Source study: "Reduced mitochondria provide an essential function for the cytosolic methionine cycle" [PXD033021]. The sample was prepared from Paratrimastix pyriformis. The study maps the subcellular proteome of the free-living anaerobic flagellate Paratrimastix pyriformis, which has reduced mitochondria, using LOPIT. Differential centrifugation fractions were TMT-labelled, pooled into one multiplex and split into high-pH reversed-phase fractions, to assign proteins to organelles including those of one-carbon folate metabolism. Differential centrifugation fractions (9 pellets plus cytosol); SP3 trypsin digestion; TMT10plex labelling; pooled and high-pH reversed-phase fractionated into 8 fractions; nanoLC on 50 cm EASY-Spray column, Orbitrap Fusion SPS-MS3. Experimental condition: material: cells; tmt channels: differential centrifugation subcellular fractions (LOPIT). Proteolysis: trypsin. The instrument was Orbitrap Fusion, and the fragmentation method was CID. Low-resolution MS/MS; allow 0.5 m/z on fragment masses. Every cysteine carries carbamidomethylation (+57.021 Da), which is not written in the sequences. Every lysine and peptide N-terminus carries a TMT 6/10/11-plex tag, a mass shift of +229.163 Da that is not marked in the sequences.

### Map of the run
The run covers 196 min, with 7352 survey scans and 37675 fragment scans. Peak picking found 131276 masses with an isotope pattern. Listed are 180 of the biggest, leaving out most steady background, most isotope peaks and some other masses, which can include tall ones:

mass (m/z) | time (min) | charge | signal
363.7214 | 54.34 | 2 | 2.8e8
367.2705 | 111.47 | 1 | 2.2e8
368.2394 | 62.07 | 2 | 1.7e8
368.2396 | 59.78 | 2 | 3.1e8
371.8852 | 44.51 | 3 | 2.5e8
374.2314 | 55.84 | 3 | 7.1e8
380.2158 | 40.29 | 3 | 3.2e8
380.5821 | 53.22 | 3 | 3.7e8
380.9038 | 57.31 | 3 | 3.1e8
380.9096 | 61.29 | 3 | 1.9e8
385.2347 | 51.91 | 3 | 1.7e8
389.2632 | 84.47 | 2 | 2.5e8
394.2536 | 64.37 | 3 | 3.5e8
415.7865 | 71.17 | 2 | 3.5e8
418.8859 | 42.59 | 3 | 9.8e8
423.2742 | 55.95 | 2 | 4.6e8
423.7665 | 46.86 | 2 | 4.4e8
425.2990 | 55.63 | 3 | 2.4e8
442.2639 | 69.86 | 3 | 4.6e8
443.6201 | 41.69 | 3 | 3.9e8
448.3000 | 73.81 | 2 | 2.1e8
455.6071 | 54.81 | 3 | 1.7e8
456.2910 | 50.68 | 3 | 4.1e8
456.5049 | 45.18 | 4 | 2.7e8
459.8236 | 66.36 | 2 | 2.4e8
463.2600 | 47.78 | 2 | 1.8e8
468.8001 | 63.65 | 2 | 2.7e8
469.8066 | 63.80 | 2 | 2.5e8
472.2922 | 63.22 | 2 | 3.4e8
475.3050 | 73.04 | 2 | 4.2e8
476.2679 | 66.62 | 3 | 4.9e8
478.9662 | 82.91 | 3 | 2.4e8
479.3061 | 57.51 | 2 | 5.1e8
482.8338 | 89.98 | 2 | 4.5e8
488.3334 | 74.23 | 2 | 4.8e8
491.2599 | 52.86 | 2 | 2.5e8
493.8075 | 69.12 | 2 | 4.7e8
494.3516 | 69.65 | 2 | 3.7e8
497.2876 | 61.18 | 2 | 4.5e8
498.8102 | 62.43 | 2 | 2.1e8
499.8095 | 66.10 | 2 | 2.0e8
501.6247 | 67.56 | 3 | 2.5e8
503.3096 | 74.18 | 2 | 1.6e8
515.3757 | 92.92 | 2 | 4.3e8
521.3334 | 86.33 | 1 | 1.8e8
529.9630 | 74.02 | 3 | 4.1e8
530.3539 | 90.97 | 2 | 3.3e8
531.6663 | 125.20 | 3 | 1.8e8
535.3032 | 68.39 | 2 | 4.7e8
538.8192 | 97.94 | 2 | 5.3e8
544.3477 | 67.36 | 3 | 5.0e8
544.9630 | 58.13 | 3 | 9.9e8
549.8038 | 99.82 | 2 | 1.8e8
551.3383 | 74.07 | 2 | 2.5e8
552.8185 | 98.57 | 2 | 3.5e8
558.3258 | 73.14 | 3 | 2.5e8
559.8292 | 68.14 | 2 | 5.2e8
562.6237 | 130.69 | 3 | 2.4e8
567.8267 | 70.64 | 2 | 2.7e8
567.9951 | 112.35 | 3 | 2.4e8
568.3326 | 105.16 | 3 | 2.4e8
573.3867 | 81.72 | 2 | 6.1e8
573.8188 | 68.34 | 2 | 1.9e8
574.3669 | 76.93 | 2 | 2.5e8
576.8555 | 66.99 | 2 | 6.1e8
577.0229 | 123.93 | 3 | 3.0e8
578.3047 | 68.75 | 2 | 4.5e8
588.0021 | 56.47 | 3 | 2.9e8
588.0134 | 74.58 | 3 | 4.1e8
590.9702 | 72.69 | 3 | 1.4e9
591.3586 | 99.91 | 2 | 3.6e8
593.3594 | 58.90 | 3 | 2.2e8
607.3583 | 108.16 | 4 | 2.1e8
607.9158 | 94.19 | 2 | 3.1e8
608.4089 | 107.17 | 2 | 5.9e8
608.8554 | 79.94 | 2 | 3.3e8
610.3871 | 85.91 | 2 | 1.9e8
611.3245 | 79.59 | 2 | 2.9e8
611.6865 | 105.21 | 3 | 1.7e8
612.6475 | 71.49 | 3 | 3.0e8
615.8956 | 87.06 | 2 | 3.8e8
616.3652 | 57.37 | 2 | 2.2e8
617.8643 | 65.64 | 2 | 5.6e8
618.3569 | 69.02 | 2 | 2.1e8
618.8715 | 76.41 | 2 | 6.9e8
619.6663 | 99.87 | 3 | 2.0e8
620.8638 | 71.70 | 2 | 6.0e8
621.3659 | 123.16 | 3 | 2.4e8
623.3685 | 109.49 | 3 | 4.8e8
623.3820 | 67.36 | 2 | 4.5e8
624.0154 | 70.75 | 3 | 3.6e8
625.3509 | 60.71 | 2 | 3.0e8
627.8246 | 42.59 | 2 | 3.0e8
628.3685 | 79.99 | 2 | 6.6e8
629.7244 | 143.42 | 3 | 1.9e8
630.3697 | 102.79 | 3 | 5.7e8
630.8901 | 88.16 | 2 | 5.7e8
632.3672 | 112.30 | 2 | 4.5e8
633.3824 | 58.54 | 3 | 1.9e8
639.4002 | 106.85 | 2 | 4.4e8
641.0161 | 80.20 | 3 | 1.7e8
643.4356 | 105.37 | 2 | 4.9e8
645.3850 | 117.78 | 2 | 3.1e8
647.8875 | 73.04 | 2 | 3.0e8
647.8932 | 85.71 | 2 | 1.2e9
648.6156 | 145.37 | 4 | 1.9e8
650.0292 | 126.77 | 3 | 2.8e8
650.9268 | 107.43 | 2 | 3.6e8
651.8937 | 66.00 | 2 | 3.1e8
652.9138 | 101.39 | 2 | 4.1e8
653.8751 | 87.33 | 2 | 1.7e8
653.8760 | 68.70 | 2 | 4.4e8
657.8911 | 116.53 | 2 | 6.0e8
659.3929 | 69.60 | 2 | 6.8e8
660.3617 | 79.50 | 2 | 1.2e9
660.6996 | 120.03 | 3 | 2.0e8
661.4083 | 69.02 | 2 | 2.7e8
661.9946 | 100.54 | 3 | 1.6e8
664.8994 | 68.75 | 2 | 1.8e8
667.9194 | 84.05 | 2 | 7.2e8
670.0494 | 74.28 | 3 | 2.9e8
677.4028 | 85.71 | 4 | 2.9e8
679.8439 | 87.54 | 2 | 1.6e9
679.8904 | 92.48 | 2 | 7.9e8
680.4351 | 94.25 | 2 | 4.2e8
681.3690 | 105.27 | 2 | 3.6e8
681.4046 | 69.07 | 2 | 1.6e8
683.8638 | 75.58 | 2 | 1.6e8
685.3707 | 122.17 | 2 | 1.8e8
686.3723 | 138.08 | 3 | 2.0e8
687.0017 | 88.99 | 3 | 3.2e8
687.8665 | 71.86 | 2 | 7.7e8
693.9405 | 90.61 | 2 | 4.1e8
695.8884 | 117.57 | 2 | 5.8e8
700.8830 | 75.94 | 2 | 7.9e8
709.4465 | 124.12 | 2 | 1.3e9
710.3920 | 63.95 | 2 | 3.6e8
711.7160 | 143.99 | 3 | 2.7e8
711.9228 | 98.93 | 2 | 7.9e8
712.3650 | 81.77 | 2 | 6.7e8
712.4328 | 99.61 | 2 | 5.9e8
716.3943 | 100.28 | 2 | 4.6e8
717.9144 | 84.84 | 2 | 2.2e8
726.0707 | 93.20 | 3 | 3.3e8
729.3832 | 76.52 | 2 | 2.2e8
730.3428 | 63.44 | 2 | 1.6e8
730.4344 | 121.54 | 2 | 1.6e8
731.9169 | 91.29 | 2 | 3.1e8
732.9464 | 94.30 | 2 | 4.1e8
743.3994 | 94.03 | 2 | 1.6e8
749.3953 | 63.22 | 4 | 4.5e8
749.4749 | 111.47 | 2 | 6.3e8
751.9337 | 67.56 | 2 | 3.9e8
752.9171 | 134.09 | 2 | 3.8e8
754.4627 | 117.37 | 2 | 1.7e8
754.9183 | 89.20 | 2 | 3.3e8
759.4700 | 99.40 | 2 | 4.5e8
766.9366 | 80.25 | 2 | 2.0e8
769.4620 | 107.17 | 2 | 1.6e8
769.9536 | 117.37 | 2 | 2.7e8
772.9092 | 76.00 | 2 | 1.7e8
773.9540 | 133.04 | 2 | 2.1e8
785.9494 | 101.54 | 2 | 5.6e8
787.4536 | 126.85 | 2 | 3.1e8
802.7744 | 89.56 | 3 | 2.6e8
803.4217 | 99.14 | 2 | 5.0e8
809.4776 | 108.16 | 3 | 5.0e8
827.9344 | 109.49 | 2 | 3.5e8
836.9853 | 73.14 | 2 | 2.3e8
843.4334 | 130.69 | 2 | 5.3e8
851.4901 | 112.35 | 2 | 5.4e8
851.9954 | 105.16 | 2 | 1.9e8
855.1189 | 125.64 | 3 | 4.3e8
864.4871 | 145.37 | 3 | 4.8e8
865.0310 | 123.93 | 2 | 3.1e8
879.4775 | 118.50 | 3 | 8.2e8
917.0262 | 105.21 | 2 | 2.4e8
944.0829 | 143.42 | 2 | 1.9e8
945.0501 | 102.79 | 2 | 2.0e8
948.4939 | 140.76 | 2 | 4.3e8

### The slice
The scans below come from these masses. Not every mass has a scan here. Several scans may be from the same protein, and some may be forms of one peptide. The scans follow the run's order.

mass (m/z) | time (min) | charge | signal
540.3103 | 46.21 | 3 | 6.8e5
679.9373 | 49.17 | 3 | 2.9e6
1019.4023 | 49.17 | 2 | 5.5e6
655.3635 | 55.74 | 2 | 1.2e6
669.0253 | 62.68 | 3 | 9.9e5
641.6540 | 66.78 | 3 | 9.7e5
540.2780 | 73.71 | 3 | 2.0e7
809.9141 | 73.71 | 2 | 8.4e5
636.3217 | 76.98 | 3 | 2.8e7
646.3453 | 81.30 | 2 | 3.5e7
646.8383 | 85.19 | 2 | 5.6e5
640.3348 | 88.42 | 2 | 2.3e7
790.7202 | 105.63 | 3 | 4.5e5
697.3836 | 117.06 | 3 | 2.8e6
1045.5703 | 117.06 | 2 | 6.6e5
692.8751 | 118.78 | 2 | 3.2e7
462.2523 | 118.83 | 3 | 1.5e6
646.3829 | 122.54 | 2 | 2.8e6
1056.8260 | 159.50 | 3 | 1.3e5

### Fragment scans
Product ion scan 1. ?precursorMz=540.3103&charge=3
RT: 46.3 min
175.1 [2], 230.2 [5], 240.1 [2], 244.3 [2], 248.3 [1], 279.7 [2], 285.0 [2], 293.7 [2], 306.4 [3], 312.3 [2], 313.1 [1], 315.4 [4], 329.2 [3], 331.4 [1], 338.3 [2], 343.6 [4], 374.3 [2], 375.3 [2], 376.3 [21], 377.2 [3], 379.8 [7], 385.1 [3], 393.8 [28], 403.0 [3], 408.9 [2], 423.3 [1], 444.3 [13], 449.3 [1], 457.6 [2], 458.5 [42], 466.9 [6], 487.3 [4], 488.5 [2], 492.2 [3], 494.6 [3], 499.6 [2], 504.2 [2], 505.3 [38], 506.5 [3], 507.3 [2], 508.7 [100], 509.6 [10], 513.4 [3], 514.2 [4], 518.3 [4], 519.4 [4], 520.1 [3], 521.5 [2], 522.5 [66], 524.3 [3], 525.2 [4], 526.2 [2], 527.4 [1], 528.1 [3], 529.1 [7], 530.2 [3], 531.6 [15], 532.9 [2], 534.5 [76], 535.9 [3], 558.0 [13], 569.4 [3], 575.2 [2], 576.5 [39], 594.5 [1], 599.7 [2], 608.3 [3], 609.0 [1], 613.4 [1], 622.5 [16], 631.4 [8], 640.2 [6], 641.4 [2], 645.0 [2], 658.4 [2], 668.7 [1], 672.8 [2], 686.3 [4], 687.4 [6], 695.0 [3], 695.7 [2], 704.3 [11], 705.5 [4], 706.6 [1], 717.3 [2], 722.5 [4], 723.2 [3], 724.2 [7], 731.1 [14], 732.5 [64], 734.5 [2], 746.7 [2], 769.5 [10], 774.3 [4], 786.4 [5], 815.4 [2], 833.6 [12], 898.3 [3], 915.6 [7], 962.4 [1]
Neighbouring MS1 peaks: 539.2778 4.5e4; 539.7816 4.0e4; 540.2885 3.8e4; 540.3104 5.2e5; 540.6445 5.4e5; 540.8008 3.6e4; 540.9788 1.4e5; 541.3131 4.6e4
Best candidate: RLSAEEQAEK [confident, 99%]
Fragment matches:
534.5  parent-H2O³⁺
522.5  b7²⁺
458.5  b6²⁺
576.5  y3
505.3  y2
393.8  b5²⁺
376.3  y1
622.5  b9²⁺
558.0  b8²⁺
833.6  y5
704.3  y4
769.5  b5-NH3
915.6  b6
687.4  y4-NH3
786.4  b5
705.5  y4 M+1
506.5  y2 M+1
569.4  b3-NH3
377.2  y1 M+1

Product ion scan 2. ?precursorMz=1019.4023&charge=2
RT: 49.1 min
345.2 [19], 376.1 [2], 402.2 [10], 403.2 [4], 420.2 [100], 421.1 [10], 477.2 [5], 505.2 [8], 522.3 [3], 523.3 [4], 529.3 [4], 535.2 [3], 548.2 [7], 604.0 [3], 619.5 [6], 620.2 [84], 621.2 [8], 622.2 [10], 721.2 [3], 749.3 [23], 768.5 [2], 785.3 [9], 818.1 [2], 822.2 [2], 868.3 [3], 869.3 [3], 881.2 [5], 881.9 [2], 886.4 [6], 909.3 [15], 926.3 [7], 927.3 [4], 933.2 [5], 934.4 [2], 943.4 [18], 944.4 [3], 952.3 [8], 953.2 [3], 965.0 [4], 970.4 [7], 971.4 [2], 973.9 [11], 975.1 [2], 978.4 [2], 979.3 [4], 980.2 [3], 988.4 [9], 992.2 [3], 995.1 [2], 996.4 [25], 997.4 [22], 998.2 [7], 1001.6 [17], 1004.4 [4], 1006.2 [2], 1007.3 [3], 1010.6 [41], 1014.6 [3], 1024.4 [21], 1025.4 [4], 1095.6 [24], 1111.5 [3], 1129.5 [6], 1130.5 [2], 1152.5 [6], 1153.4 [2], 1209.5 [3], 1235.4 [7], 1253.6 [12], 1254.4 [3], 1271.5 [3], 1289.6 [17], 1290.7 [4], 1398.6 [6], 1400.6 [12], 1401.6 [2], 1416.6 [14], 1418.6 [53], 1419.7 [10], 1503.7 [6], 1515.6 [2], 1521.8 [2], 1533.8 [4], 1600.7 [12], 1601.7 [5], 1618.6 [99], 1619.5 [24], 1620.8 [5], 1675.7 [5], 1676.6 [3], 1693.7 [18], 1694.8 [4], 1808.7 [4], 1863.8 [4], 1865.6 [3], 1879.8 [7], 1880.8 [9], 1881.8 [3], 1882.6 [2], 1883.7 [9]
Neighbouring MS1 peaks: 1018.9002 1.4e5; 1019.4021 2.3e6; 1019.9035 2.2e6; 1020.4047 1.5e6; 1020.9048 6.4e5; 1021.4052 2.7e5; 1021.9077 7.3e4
Best candidate: DCDECDAGTYSDGTSR [confident, 99%]
Fragment matches:
420.2  y4
1618.6  b12
620.2  b3
1418.6  y13
1010.6  parent-H2O²⁺
996.4  a6 or y10-H2O
1619.5  b12 M+1
1095.6  b7
749.3  b4
1024.4  b6
345.2  b1
943.4  y9
1693.7  y15
1289.6  y12
909.3  b5
1416.6  b10
1253.6  b9
1400.6  y13-H2O
1600.7  b12-H2O
421.1  y4 M+1
402.2  y4-H2O
622.2  y6
1419.7  y13 M+1
785.3  y7
621.2  b3 M+1
505.2  b2
1235.4  b9-H2O
1398.6  b10-H2O
886.4  y8
1152.5  b8
1503.7  b11
1129.5  y11
1601.7  b12-H2O M+1
477.2  a2
1694.8  y15 M+1
1025.4  b6 M+1
1863.8  b15
1533.8  y14
1290.7  y12 M+1
944.4  y9 M+1
1111.5  y11-H2O
1014.6  y10
1271.5  y12-H2O
535.2  y5
1254.4  b9 M+1
1153.4  b8 M+1
1006.2  b6-H2O
1130.5  y11 M+1
1515.6  y14-H2O

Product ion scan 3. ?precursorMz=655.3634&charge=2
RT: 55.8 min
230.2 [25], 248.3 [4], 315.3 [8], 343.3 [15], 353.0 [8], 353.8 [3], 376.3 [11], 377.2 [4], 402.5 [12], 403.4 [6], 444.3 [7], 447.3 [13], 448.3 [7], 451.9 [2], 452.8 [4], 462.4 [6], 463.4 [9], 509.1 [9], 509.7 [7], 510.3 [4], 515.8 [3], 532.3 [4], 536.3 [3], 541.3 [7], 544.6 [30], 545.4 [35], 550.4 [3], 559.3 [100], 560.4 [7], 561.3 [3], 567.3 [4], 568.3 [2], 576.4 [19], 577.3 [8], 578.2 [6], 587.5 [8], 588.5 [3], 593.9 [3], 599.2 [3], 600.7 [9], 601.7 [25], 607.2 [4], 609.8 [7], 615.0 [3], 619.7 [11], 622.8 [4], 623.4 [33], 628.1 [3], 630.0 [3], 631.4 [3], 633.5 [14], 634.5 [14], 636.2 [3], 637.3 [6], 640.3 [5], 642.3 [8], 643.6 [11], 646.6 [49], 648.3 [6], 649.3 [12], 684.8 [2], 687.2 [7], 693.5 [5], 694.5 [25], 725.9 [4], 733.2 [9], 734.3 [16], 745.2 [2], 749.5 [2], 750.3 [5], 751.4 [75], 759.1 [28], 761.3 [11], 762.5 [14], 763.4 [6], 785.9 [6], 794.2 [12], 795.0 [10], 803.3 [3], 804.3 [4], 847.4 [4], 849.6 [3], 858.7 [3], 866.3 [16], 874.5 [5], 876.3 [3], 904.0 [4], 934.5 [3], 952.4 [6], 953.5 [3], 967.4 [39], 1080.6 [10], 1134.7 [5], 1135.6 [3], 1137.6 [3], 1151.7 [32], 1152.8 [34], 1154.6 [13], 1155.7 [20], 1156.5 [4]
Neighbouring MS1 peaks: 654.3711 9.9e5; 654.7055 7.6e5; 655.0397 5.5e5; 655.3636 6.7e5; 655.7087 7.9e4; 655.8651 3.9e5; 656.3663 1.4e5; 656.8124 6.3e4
Best candidate: LTDQCSK [confident, 99%]
Fragment matches:
559.3  b3
751.4  y4
646.6  parent-H2O²⁺
967.4  y6
623.4  y3
866.3  y5
343.3  b1
376.3  y1
463.4  y2
315.3  a1
541.3  b3-H2O
560.4  b3 M+1
444.3  b2
847.4  b5
377.2  y1 M+1
934.5  b6

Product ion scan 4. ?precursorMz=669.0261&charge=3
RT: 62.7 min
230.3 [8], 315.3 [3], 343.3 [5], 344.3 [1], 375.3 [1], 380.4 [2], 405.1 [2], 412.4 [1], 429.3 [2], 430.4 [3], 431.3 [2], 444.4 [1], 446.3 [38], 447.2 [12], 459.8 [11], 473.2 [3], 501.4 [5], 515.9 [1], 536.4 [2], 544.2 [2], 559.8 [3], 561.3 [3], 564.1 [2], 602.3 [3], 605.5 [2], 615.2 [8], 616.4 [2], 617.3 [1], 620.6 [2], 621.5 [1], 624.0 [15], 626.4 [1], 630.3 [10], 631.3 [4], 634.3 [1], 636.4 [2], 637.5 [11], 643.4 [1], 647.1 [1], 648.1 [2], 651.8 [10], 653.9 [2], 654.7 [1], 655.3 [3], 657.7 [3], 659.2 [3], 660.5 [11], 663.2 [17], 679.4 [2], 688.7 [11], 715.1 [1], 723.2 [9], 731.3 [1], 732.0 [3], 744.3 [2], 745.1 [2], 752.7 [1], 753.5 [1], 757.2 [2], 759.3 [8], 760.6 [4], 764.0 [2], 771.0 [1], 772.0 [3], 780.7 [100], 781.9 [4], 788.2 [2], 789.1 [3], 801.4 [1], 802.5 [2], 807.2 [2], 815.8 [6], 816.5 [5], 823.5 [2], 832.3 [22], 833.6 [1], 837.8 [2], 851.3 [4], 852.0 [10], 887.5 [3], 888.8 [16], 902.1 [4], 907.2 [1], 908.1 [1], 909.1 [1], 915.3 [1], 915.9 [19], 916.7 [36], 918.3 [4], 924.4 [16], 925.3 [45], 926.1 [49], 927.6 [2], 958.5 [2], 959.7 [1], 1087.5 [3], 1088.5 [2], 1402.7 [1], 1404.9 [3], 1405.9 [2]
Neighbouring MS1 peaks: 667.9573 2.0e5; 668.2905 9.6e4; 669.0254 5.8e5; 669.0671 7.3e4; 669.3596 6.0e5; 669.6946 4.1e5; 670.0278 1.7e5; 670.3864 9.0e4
Best candidate: LSAEEQAEKDAAER [confident, 99%]
Fragment matches:
780.7  b10²⁺
446.3  y4
832.3  y13²⁺
915.9  b13²⁺
663.2  parent-H2O³⁺
624.0  y9²⁺
447.2  y4 M+1
459.8  y6²⁺
688.7  y10²⁺
630.3  b4
723.2  b9²⁺
759.3  b5
615.2  y9-NH3²⁺ or y9-H2O²⁺
815.8  b11²⁺
343.3  b1
501.4  b3
631.3  b4 M+1
851.3  b12²⁺
918.3  y6
602.3  a4
430.4  b2
887.5  b6
559.8  y8²⁺
561.3  y5
473.2  a3
315.3  a1
1087.5  b8
429.3  y4-NH3

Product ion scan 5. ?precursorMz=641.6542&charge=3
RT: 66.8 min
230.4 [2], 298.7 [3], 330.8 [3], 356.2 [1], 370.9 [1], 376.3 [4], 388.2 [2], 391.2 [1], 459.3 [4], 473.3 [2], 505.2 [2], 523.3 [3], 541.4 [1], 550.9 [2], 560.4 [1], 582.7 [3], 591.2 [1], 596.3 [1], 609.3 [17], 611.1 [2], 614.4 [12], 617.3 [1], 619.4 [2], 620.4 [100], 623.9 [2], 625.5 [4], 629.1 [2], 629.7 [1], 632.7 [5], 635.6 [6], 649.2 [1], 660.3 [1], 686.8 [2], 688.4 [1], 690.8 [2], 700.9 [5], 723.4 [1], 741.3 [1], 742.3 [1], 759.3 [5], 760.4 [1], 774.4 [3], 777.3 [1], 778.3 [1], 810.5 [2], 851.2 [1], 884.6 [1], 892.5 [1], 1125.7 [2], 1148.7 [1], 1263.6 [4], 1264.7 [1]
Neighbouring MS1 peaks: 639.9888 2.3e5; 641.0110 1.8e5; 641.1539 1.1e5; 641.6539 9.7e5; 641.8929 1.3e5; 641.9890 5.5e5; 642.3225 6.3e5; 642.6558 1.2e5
Best candidate: NWGTAPYEDHM(ox)K [confident, 99%]
Fragment matches:
609.3  y8-H2O²⁺
759.3  b5
700.9  b10²⁺
1263.6  b9
376.3  y1
330.8  y3²⁺
582.7  y7²⁺
523.3  y2
774.4  b11²⁺
505.2  y2-H2O
388.2  y4²⁺
760.4  b5 M+1
1264.7  b9 M+1

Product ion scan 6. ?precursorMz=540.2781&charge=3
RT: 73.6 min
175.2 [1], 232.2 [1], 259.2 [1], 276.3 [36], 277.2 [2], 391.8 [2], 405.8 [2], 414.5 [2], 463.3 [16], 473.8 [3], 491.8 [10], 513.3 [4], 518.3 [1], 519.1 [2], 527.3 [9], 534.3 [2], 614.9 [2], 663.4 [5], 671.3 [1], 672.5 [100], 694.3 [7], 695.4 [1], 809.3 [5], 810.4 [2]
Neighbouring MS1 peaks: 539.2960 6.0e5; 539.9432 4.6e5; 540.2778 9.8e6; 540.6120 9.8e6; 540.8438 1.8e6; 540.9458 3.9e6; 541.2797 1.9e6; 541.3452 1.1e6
Best candidate: ALVCHDGVFDTR [confident, 99%]
Fragment matches:
672.5  b10²⁺
276.3  y2
463.3  b6²⁺
491.8  b7²⁺
694.3  y6
809.3  y7
663.4  b10-H2O²⁺
513.3  b3
473.8  y8²⁺
414.5  b2
695.4  y6 M+1

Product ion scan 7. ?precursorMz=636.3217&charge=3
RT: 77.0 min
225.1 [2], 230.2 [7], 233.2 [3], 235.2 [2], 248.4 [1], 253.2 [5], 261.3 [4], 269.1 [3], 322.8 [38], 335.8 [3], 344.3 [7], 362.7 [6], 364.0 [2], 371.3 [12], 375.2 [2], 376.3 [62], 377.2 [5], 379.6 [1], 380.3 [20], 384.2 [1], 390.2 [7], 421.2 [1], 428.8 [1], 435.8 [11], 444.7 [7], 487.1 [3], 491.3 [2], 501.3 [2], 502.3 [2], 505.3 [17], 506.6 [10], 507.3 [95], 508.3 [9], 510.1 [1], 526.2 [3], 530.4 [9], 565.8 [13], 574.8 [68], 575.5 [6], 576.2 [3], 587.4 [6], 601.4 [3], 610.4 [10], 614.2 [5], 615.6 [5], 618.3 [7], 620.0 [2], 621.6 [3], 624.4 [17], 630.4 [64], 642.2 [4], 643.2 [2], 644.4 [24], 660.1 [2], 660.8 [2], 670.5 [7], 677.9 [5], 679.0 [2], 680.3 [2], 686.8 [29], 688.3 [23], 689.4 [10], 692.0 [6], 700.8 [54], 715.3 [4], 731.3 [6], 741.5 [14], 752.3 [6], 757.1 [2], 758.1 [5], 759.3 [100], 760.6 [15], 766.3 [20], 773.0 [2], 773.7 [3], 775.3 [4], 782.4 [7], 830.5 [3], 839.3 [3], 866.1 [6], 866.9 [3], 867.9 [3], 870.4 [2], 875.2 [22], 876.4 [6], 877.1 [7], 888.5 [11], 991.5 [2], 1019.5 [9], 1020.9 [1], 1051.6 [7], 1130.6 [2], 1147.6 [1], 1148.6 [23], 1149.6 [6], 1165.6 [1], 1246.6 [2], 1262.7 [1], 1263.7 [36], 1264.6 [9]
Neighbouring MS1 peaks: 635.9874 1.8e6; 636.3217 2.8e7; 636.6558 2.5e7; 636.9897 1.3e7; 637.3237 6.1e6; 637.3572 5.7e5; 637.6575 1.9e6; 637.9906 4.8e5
Relative to scan 5, this peptide measures about 16.00 Da lighter. The peaks in common include scan 5's b9, b10²⁺ and y1. Moved by the same mass, divided by the ion's charge: scan 5's b11²⁺ to 766.3, y2 to 507.3, y3²⁺ to 322.8.
Best candidate: NWGTAPYEDHMK [confident, 99%]
Fragment matches:
759.3  y4 or b5
507.3  y2
574.8  y7²⁺ or b8²⁺
630.4  parent-H2O³⁺
376.3  y1
700.8  b10²⁺
322.8  y3²⁺
1263.7  b9
644.4  y3
688.3  b4
1148.6  y7 or b8
766.3  b11²⁺
380.3  y4²⁺ or b5²⁺
565.8  b8-H2O²⁺ or y7-H2O²⁺
888.5  y5
610.4  y8²⁺
508.3  y2 M+1
1019.5  b7
1264.6  b9 M+1
530.4  b2
344.3  b1
1051.6  y6
782.4  y11²⁺
587.4  b3
377.2  y1 M+1
660.8  y9²⁺
501.3  b7-H2O²⁺

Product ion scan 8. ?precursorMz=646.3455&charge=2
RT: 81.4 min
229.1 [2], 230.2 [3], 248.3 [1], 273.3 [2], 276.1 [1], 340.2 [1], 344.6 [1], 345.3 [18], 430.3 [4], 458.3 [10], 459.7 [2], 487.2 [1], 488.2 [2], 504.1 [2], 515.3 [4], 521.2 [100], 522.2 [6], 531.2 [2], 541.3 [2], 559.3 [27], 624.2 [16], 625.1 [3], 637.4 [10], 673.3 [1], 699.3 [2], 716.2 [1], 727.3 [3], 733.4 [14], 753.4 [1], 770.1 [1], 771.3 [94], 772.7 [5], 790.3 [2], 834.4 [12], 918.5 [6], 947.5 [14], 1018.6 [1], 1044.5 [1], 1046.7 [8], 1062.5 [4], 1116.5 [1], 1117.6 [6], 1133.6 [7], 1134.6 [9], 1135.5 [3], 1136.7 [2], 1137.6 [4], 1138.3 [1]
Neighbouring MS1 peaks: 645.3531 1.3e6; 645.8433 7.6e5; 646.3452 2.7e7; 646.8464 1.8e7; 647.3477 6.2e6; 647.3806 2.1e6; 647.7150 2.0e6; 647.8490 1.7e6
Best candidate: DITPDFQAR [confident, 99%]
Fragment matches:
521.2  y4
771.3  b5
559.3  b3
345.3  b1
947.5  y8
733.4  y6
834.4  y7
458.3  b2
637.4  parent-H2O²⁺
1046.7  b7
522.2  y4 M+1
1117.6  b8
918.5  b6
430.3  a2
541.3  b3-H2O
753.4  b5-H2O

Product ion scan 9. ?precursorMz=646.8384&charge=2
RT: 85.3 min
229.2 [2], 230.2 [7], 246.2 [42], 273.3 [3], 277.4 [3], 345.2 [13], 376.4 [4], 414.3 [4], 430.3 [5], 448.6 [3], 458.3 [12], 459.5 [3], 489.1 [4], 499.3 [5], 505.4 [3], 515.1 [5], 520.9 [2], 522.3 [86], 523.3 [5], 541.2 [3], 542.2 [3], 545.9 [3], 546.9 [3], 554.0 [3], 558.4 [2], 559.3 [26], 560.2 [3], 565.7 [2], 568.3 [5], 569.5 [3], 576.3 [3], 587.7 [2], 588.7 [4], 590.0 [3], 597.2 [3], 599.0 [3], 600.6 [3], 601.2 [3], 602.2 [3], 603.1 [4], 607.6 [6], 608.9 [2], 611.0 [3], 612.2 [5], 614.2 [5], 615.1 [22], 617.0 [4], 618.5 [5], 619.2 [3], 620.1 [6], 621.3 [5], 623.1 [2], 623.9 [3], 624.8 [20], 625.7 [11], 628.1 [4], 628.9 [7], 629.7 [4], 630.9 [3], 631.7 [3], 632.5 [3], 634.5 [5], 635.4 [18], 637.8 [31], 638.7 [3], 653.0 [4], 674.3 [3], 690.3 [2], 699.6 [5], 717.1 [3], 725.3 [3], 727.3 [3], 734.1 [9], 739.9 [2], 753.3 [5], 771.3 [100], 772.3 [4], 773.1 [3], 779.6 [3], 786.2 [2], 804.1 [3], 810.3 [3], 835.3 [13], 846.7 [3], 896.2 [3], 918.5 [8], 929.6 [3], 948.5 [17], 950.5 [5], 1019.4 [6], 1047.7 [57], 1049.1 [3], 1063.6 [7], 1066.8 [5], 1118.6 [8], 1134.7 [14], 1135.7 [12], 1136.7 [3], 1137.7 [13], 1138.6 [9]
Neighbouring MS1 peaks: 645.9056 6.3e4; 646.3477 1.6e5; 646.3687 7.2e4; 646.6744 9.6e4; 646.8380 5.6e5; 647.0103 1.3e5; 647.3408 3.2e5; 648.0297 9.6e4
Against scan 8, this peptide measures about 0.99 Da heavier. Shared peaks include that scan's b1, b2, b3, b5 and b6.
Best candidate: DITPDFQ(deam)AR [confident, 99%]
Fragment matches:
771.3  b5
522.3  y4
1047.7  b7
246.2  y2
637.8  parent-H2O²⁺
559.3  b3
948.5  y8
345.2  b1
835.3  y7
458.3  b2
734.1  y6
918.5  b6
1118.6  b8
430.3  a2
523.3  y4 M+1
772.3  b5 M+1
560.2  b3 M+1

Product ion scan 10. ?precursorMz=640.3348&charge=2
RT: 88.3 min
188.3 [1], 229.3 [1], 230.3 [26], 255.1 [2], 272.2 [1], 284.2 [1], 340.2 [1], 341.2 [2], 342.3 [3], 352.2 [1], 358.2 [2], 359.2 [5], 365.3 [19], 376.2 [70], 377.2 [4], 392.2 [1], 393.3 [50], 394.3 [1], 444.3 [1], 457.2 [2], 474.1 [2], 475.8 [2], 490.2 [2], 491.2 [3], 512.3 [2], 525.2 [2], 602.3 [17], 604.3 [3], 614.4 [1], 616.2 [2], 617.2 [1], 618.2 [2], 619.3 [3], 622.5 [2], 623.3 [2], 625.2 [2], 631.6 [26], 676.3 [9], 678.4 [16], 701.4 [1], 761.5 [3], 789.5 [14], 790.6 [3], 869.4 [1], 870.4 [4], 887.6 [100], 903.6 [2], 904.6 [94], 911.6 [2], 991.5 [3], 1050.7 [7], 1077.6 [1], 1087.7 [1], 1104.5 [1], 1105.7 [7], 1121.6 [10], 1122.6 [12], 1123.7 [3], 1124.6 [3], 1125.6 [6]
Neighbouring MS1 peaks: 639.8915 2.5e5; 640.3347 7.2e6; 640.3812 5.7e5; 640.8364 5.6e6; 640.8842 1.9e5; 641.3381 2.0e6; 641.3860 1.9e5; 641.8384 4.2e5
Best candidate: YPWIDSNR [confident, 99%]
Fragment matches:
887.6  y7
904.6  b5
376.2  y3
393.3  b1
631.6  parent-H2O²⁺
365.3  a1
789.5  b4
676.3  b3
1105.7  b7
359.2  y3-NH3
870.4  y7-NH3
377.2  y3 M+1
491.2  y4
991.5  b6
761.5  a4
604.3  y5
474.1  y4-NH3
394.3  b1 M+1

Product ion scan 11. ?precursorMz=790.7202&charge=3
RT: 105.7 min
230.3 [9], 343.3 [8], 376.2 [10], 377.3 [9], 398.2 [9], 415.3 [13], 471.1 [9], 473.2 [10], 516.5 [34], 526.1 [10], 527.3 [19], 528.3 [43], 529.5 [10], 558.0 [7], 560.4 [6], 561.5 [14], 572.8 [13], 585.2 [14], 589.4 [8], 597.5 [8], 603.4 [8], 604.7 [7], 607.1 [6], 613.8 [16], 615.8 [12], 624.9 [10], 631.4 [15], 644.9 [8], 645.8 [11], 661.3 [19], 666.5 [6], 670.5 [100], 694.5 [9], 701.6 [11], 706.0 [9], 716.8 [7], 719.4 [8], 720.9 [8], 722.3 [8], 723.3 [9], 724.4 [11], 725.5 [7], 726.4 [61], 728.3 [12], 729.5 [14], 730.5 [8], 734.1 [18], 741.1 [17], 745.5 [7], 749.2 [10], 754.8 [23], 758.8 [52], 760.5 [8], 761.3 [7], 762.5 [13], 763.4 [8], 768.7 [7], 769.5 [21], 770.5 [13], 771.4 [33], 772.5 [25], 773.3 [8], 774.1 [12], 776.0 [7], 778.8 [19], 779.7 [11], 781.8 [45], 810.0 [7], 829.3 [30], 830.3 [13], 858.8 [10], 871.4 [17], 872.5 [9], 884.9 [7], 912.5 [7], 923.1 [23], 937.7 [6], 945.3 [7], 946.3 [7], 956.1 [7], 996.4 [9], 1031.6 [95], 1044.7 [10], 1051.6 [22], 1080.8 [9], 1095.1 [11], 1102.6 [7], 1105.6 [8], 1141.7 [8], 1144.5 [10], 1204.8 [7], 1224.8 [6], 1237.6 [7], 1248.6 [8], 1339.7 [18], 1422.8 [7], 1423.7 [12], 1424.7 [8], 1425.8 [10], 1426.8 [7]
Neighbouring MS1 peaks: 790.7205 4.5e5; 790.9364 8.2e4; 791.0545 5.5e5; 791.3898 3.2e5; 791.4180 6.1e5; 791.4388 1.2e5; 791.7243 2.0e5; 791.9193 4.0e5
Best candidate: LQCPTPDGQLPTVHAPCSY [confident, 99%]
Fragment matches:
670.5  b10²⁺
1031.6  y9
516.5  y9²⁺
771.4  y14²⁺
829.3  b5
923.1  b15²⁺
1051.6  b17²⁺
769.5  b12²⁺
734.1  y6
1339.7  b10
613.8  b9²⁺
631.4  b3
830.3  b5 M+1
572.8  y10²⁺
728.3  b4
1095.1  b18²⁺
1144.5  y10
526.1  y4
723.3  y13²⁺
343.3  b1
760.5  b12-H2O²⁺
603.4  a3
810.0  b13-H2O²⁺

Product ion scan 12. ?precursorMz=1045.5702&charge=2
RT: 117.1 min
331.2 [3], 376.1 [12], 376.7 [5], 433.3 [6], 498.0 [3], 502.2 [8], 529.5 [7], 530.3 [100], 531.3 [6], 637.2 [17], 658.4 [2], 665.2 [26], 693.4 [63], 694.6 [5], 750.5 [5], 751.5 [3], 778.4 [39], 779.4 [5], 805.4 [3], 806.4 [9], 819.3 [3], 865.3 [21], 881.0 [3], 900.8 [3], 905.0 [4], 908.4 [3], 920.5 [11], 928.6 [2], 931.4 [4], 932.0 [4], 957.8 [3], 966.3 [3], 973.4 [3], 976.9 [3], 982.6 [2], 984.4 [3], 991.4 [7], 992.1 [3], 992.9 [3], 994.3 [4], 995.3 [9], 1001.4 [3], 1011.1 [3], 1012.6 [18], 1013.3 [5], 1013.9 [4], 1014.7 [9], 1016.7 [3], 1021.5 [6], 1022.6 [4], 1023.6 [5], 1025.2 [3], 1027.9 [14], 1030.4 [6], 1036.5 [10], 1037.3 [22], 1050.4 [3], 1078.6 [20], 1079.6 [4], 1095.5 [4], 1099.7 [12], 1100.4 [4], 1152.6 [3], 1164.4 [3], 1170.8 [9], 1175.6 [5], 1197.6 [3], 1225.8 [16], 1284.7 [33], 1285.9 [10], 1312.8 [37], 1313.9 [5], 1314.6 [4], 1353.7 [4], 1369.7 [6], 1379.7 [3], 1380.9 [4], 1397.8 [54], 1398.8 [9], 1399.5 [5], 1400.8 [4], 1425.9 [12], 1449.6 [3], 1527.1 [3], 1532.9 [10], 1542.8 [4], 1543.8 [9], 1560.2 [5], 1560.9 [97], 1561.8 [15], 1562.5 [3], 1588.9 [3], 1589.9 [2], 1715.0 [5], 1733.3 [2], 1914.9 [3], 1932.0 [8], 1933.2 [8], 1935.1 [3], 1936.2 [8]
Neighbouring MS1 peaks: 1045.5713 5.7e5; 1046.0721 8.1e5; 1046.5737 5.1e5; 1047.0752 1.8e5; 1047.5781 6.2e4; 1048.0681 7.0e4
Best candidate: TGNYISFSANIYPGK [confident, 99%]
Fragment matches:
530.3  y3
1560.9  b12
693.4  y4
1397.8  b11
778.4  b5
1312.8  y10
1284.7  b10
665.2  b4
865.3  b6
1078.6  y8
1012.6  b7
637.2  a4
1225.8  y9
1561.8  b12 M+1
376.1  y1
1099.7  b8
1425.9  y11
920.5  y6
1285.9  b10 M+1
1036.5  parent-H2O²⁺
806.4  y5
1398.8  b11 M+1
1170.8  b9
1543.8  b12-NH3
502.2  b3
433.3  y2
1369.7  a11
531.3  y3 M+1
1313.9  y10 M+1
1715.0  b14
779.4  b5 M+1
694.6  y4 M+1
750.5  a5
1079.6  y8 M+1
1542.8  b12-H2O
1152.6  b9-H2O
1588.9  y12
1379.7  b11-H2O
331.2  b1
1589.9  y12 M+1

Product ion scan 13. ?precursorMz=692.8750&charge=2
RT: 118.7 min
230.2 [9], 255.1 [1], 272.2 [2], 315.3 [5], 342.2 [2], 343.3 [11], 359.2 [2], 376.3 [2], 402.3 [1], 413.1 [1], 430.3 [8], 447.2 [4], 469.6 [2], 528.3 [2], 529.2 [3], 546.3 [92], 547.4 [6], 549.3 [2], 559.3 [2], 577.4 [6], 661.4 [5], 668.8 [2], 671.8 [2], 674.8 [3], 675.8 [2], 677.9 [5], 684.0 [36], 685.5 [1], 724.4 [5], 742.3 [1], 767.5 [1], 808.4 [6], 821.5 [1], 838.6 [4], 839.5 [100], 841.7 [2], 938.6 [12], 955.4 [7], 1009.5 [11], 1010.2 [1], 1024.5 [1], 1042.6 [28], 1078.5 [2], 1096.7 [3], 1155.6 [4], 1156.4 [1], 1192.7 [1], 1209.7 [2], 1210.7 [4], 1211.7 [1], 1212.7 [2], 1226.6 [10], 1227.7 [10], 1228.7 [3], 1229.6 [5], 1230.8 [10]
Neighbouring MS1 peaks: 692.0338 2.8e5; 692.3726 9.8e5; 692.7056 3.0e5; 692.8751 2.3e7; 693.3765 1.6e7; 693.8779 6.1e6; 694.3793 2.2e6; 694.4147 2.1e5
Best candidate: LSFFDVASNR [confident, 99%]
Fragment matches:
839.5  b5
546.3  y5
684.0  parent-H2O²⁺
1042.6  y9
938.6  b6
343.3  b1
1009.5  b7
430.3  b2
955.4  y8
577.4  b3
808.4  y7
547.4  y5 M+1
315.3  a1
661.4  y6
724.4  b4
1210.7  b9
447.2  y4
529.2  y5-NH3
1096.7  b8
1078.5  b8-H2O
272.2  y2-NH3
402.3  a2
1211.7  b9 M+1

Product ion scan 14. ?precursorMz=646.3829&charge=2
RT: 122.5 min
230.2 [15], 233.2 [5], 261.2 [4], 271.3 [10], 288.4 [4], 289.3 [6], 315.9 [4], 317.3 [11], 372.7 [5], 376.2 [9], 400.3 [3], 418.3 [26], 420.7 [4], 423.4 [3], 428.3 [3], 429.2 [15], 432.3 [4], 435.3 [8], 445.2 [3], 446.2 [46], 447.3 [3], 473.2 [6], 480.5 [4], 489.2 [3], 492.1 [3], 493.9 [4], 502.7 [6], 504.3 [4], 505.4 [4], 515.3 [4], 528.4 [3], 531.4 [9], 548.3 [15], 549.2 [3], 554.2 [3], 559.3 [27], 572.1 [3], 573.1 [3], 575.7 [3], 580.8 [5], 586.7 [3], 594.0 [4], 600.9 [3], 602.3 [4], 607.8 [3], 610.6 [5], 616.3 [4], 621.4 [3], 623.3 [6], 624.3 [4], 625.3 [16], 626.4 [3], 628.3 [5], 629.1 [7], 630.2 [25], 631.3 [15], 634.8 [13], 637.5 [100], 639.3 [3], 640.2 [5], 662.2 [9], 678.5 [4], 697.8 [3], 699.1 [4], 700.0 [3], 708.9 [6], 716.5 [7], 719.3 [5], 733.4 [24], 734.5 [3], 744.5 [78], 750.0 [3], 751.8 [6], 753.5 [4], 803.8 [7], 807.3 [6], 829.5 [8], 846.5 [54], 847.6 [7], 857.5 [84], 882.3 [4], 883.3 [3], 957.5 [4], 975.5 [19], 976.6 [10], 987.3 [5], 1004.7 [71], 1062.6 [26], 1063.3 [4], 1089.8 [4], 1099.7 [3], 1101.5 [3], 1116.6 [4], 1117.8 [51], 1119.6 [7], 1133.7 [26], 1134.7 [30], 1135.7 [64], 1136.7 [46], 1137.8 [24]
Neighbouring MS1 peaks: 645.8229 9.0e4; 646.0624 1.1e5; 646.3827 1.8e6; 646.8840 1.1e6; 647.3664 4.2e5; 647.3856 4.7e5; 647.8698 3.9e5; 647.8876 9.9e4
Best candidate: SELANLFLR [confident, 99%]
Fragment matches:
637.5  parent-H2O²⁺
857.5  b6
744.5  b5
1004.7  b7
846.5  y7
1117.8  b8
446.2  b2
559.3  b3
418.3  a2 or y3-NH3
630.2  b4
733.4  y6
975.5  y8
429.2  b2-NH3
548.3  y4
317.3  b1
976.6  y8 M+1
531.4  a3
829.5  y7-NH3 or a6
435.3  y3
847.6  y7 M+1
1099.7  b8-H2O
447.3  b2 M+1
734.5  y6 M+1
549.2  y4 M+1
428.3  b2-H2O

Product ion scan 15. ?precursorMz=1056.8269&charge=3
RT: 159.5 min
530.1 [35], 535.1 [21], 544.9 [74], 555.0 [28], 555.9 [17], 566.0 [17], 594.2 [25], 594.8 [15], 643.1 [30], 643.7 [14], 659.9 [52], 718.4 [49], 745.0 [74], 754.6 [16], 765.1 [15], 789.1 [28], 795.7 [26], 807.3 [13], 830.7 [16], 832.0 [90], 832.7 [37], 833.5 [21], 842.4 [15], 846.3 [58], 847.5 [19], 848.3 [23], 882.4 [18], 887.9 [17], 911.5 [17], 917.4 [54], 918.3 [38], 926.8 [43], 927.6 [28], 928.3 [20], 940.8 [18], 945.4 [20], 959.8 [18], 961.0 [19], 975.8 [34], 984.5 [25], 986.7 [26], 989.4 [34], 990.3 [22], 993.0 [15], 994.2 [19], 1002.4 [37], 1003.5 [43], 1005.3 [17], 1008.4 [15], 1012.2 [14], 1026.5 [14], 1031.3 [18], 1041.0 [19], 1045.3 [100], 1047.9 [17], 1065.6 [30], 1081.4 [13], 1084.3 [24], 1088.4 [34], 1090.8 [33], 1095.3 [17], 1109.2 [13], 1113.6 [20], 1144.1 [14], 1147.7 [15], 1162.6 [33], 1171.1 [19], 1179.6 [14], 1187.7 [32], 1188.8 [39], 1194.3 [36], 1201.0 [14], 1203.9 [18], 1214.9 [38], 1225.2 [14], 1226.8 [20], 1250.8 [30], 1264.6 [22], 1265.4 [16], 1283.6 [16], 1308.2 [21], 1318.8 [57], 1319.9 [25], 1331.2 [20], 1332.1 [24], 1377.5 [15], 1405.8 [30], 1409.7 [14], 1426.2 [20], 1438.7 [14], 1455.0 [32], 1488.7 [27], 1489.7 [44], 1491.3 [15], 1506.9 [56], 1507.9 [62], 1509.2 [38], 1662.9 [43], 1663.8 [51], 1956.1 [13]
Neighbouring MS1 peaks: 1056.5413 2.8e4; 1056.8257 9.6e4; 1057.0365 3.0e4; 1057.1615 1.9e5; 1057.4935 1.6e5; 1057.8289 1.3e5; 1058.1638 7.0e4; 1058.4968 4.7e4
Best candidate: NADIMSQVVMSTPGEEWFAGAYGDQVH [confident, 99%]
Fragment matches:
832.0  y15²⁺
846.3  y8
1318.8  b10
1506.9  b12 or b26²⁺
917.4  y9
1663.8  y15 M+1
718.4  y6
1662.9  y15
918.3  y9 M+1
530.1  b3
1088.4  b8
989.4  b7
1090.8  y20²⁺
1187.7  b9
1405.8  b11
1250.8  y11
1488.7  b12-H2O
1319.9  b10 M+1
990.3  b7 M+1
1041.0  y19²⁺
882.4  y16²⁺
1377.5  y25²⁺

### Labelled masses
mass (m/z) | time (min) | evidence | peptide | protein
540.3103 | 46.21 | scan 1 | RLSAEEQAEK | Uncharacterized protein (A0ABQ8UU90)
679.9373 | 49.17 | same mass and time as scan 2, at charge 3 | DCDECDAGTYSDGTSR | Leucine rich repeat domain protein (A0ABQ8V017)
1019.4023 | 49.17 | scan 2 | DCDECDAGTYSDGTSR | Leucine rich repeat domain protein (A0ABQ8V017)
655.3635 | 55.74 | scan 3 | LTDQCSK | Leucine rich repeat domain protein (A0ABQ8V017)
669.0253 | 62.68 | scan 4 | LSAEEQAEKDAAER | Uncharacterized protein (A0ABQ8UU90)
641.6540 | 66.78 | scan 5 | NWGTAPYEDHM(ox)K | Dipeptidyl-peptidase 4 (A0ABQ8UZB7)
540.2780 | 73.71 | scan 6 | ALVCHDGVFDTR | Dipeptidyl-peptidase 4 (A0ABQ8UZB7)
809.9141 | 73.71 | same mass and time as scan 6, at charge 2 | ALVCHDGVFDTR | Dipeptidyl-peptidase 4 (A0ABQ8UZB7)
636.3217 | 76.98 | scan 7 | NWGTAPYEDHMK | Dipeptidyl-peptidase 4 (A0ABQ8UZB7)
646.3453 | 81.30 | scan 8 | DITPDFQAR | Dipeptidyl-peptidase 4 (A0ABQ8UZB7)
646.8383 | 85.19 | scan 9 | DITPDFQ(deam)AR | Dipeptidyl-peptidase 4 (A0ABQ8UZB7)
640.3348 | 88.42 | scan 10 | YPWIDSNR | Dipeptidyl-peptidase 4 (A0ABQ8UZB7)
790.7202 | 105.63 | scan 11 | LQCPTPDGQLPTVHAPCSY | Leucine rich repeat domain protein (A0ABQ8V017)
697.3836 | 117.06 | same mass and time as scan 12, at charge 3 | TGNYISFSANIYPGK | Dipeptidyl-peptidase 4 (A0ABQ8UZB7)
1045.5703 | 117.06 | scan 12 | TGNYISFSANIYPGK | Dipeptidyl-peptidase 4 (A0ABQ8UZB7)
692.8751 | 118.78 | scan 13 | LSFFDVASNR | Leucine rich repeat domain protein (A0ABQ8V017)
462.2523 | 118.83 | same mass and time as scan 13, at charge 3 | LSFFDVASNR | Leucine rich repeat domain protein (A0ABQ8V017)
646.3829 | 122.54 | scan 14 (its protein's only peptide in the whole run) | SELANLFLR | Uncharacterized protein (A0ABQ8UF47) (rests on one peptide)
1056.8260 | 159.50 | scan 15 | NADIMSQVVMSTPGEEWFAGAYGDQVH | Dipeptidyl-peptidase 4 (A0ABQ8UZB7)

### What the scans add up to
- Scans 1 and 4: 2 peptides of Uncharacterized protein (PAPYR_698, A0ABQ8UU90). These scans cover residues 7-21 of its 694 residues.
- Scans 2, 3, 11 and 13: 4 peptides of Leucine rich repeat domain protein (PAPYR_1055, A0ABQ8V017). These scans cover residues 185-194, 238-256, 269-284 and 298-304 of its 412 residues.
- Scans 5, 6, 7, 8, 9, 10, 12 and 15: 6 peptides of Dipeptidyl-peptidase 4 (PAPYR_119, A0ABQ8UZB7). These scans cover residues 135-149, 278-286, 442-468, 539-550, 559-566 and 591-602 of its 741 residues.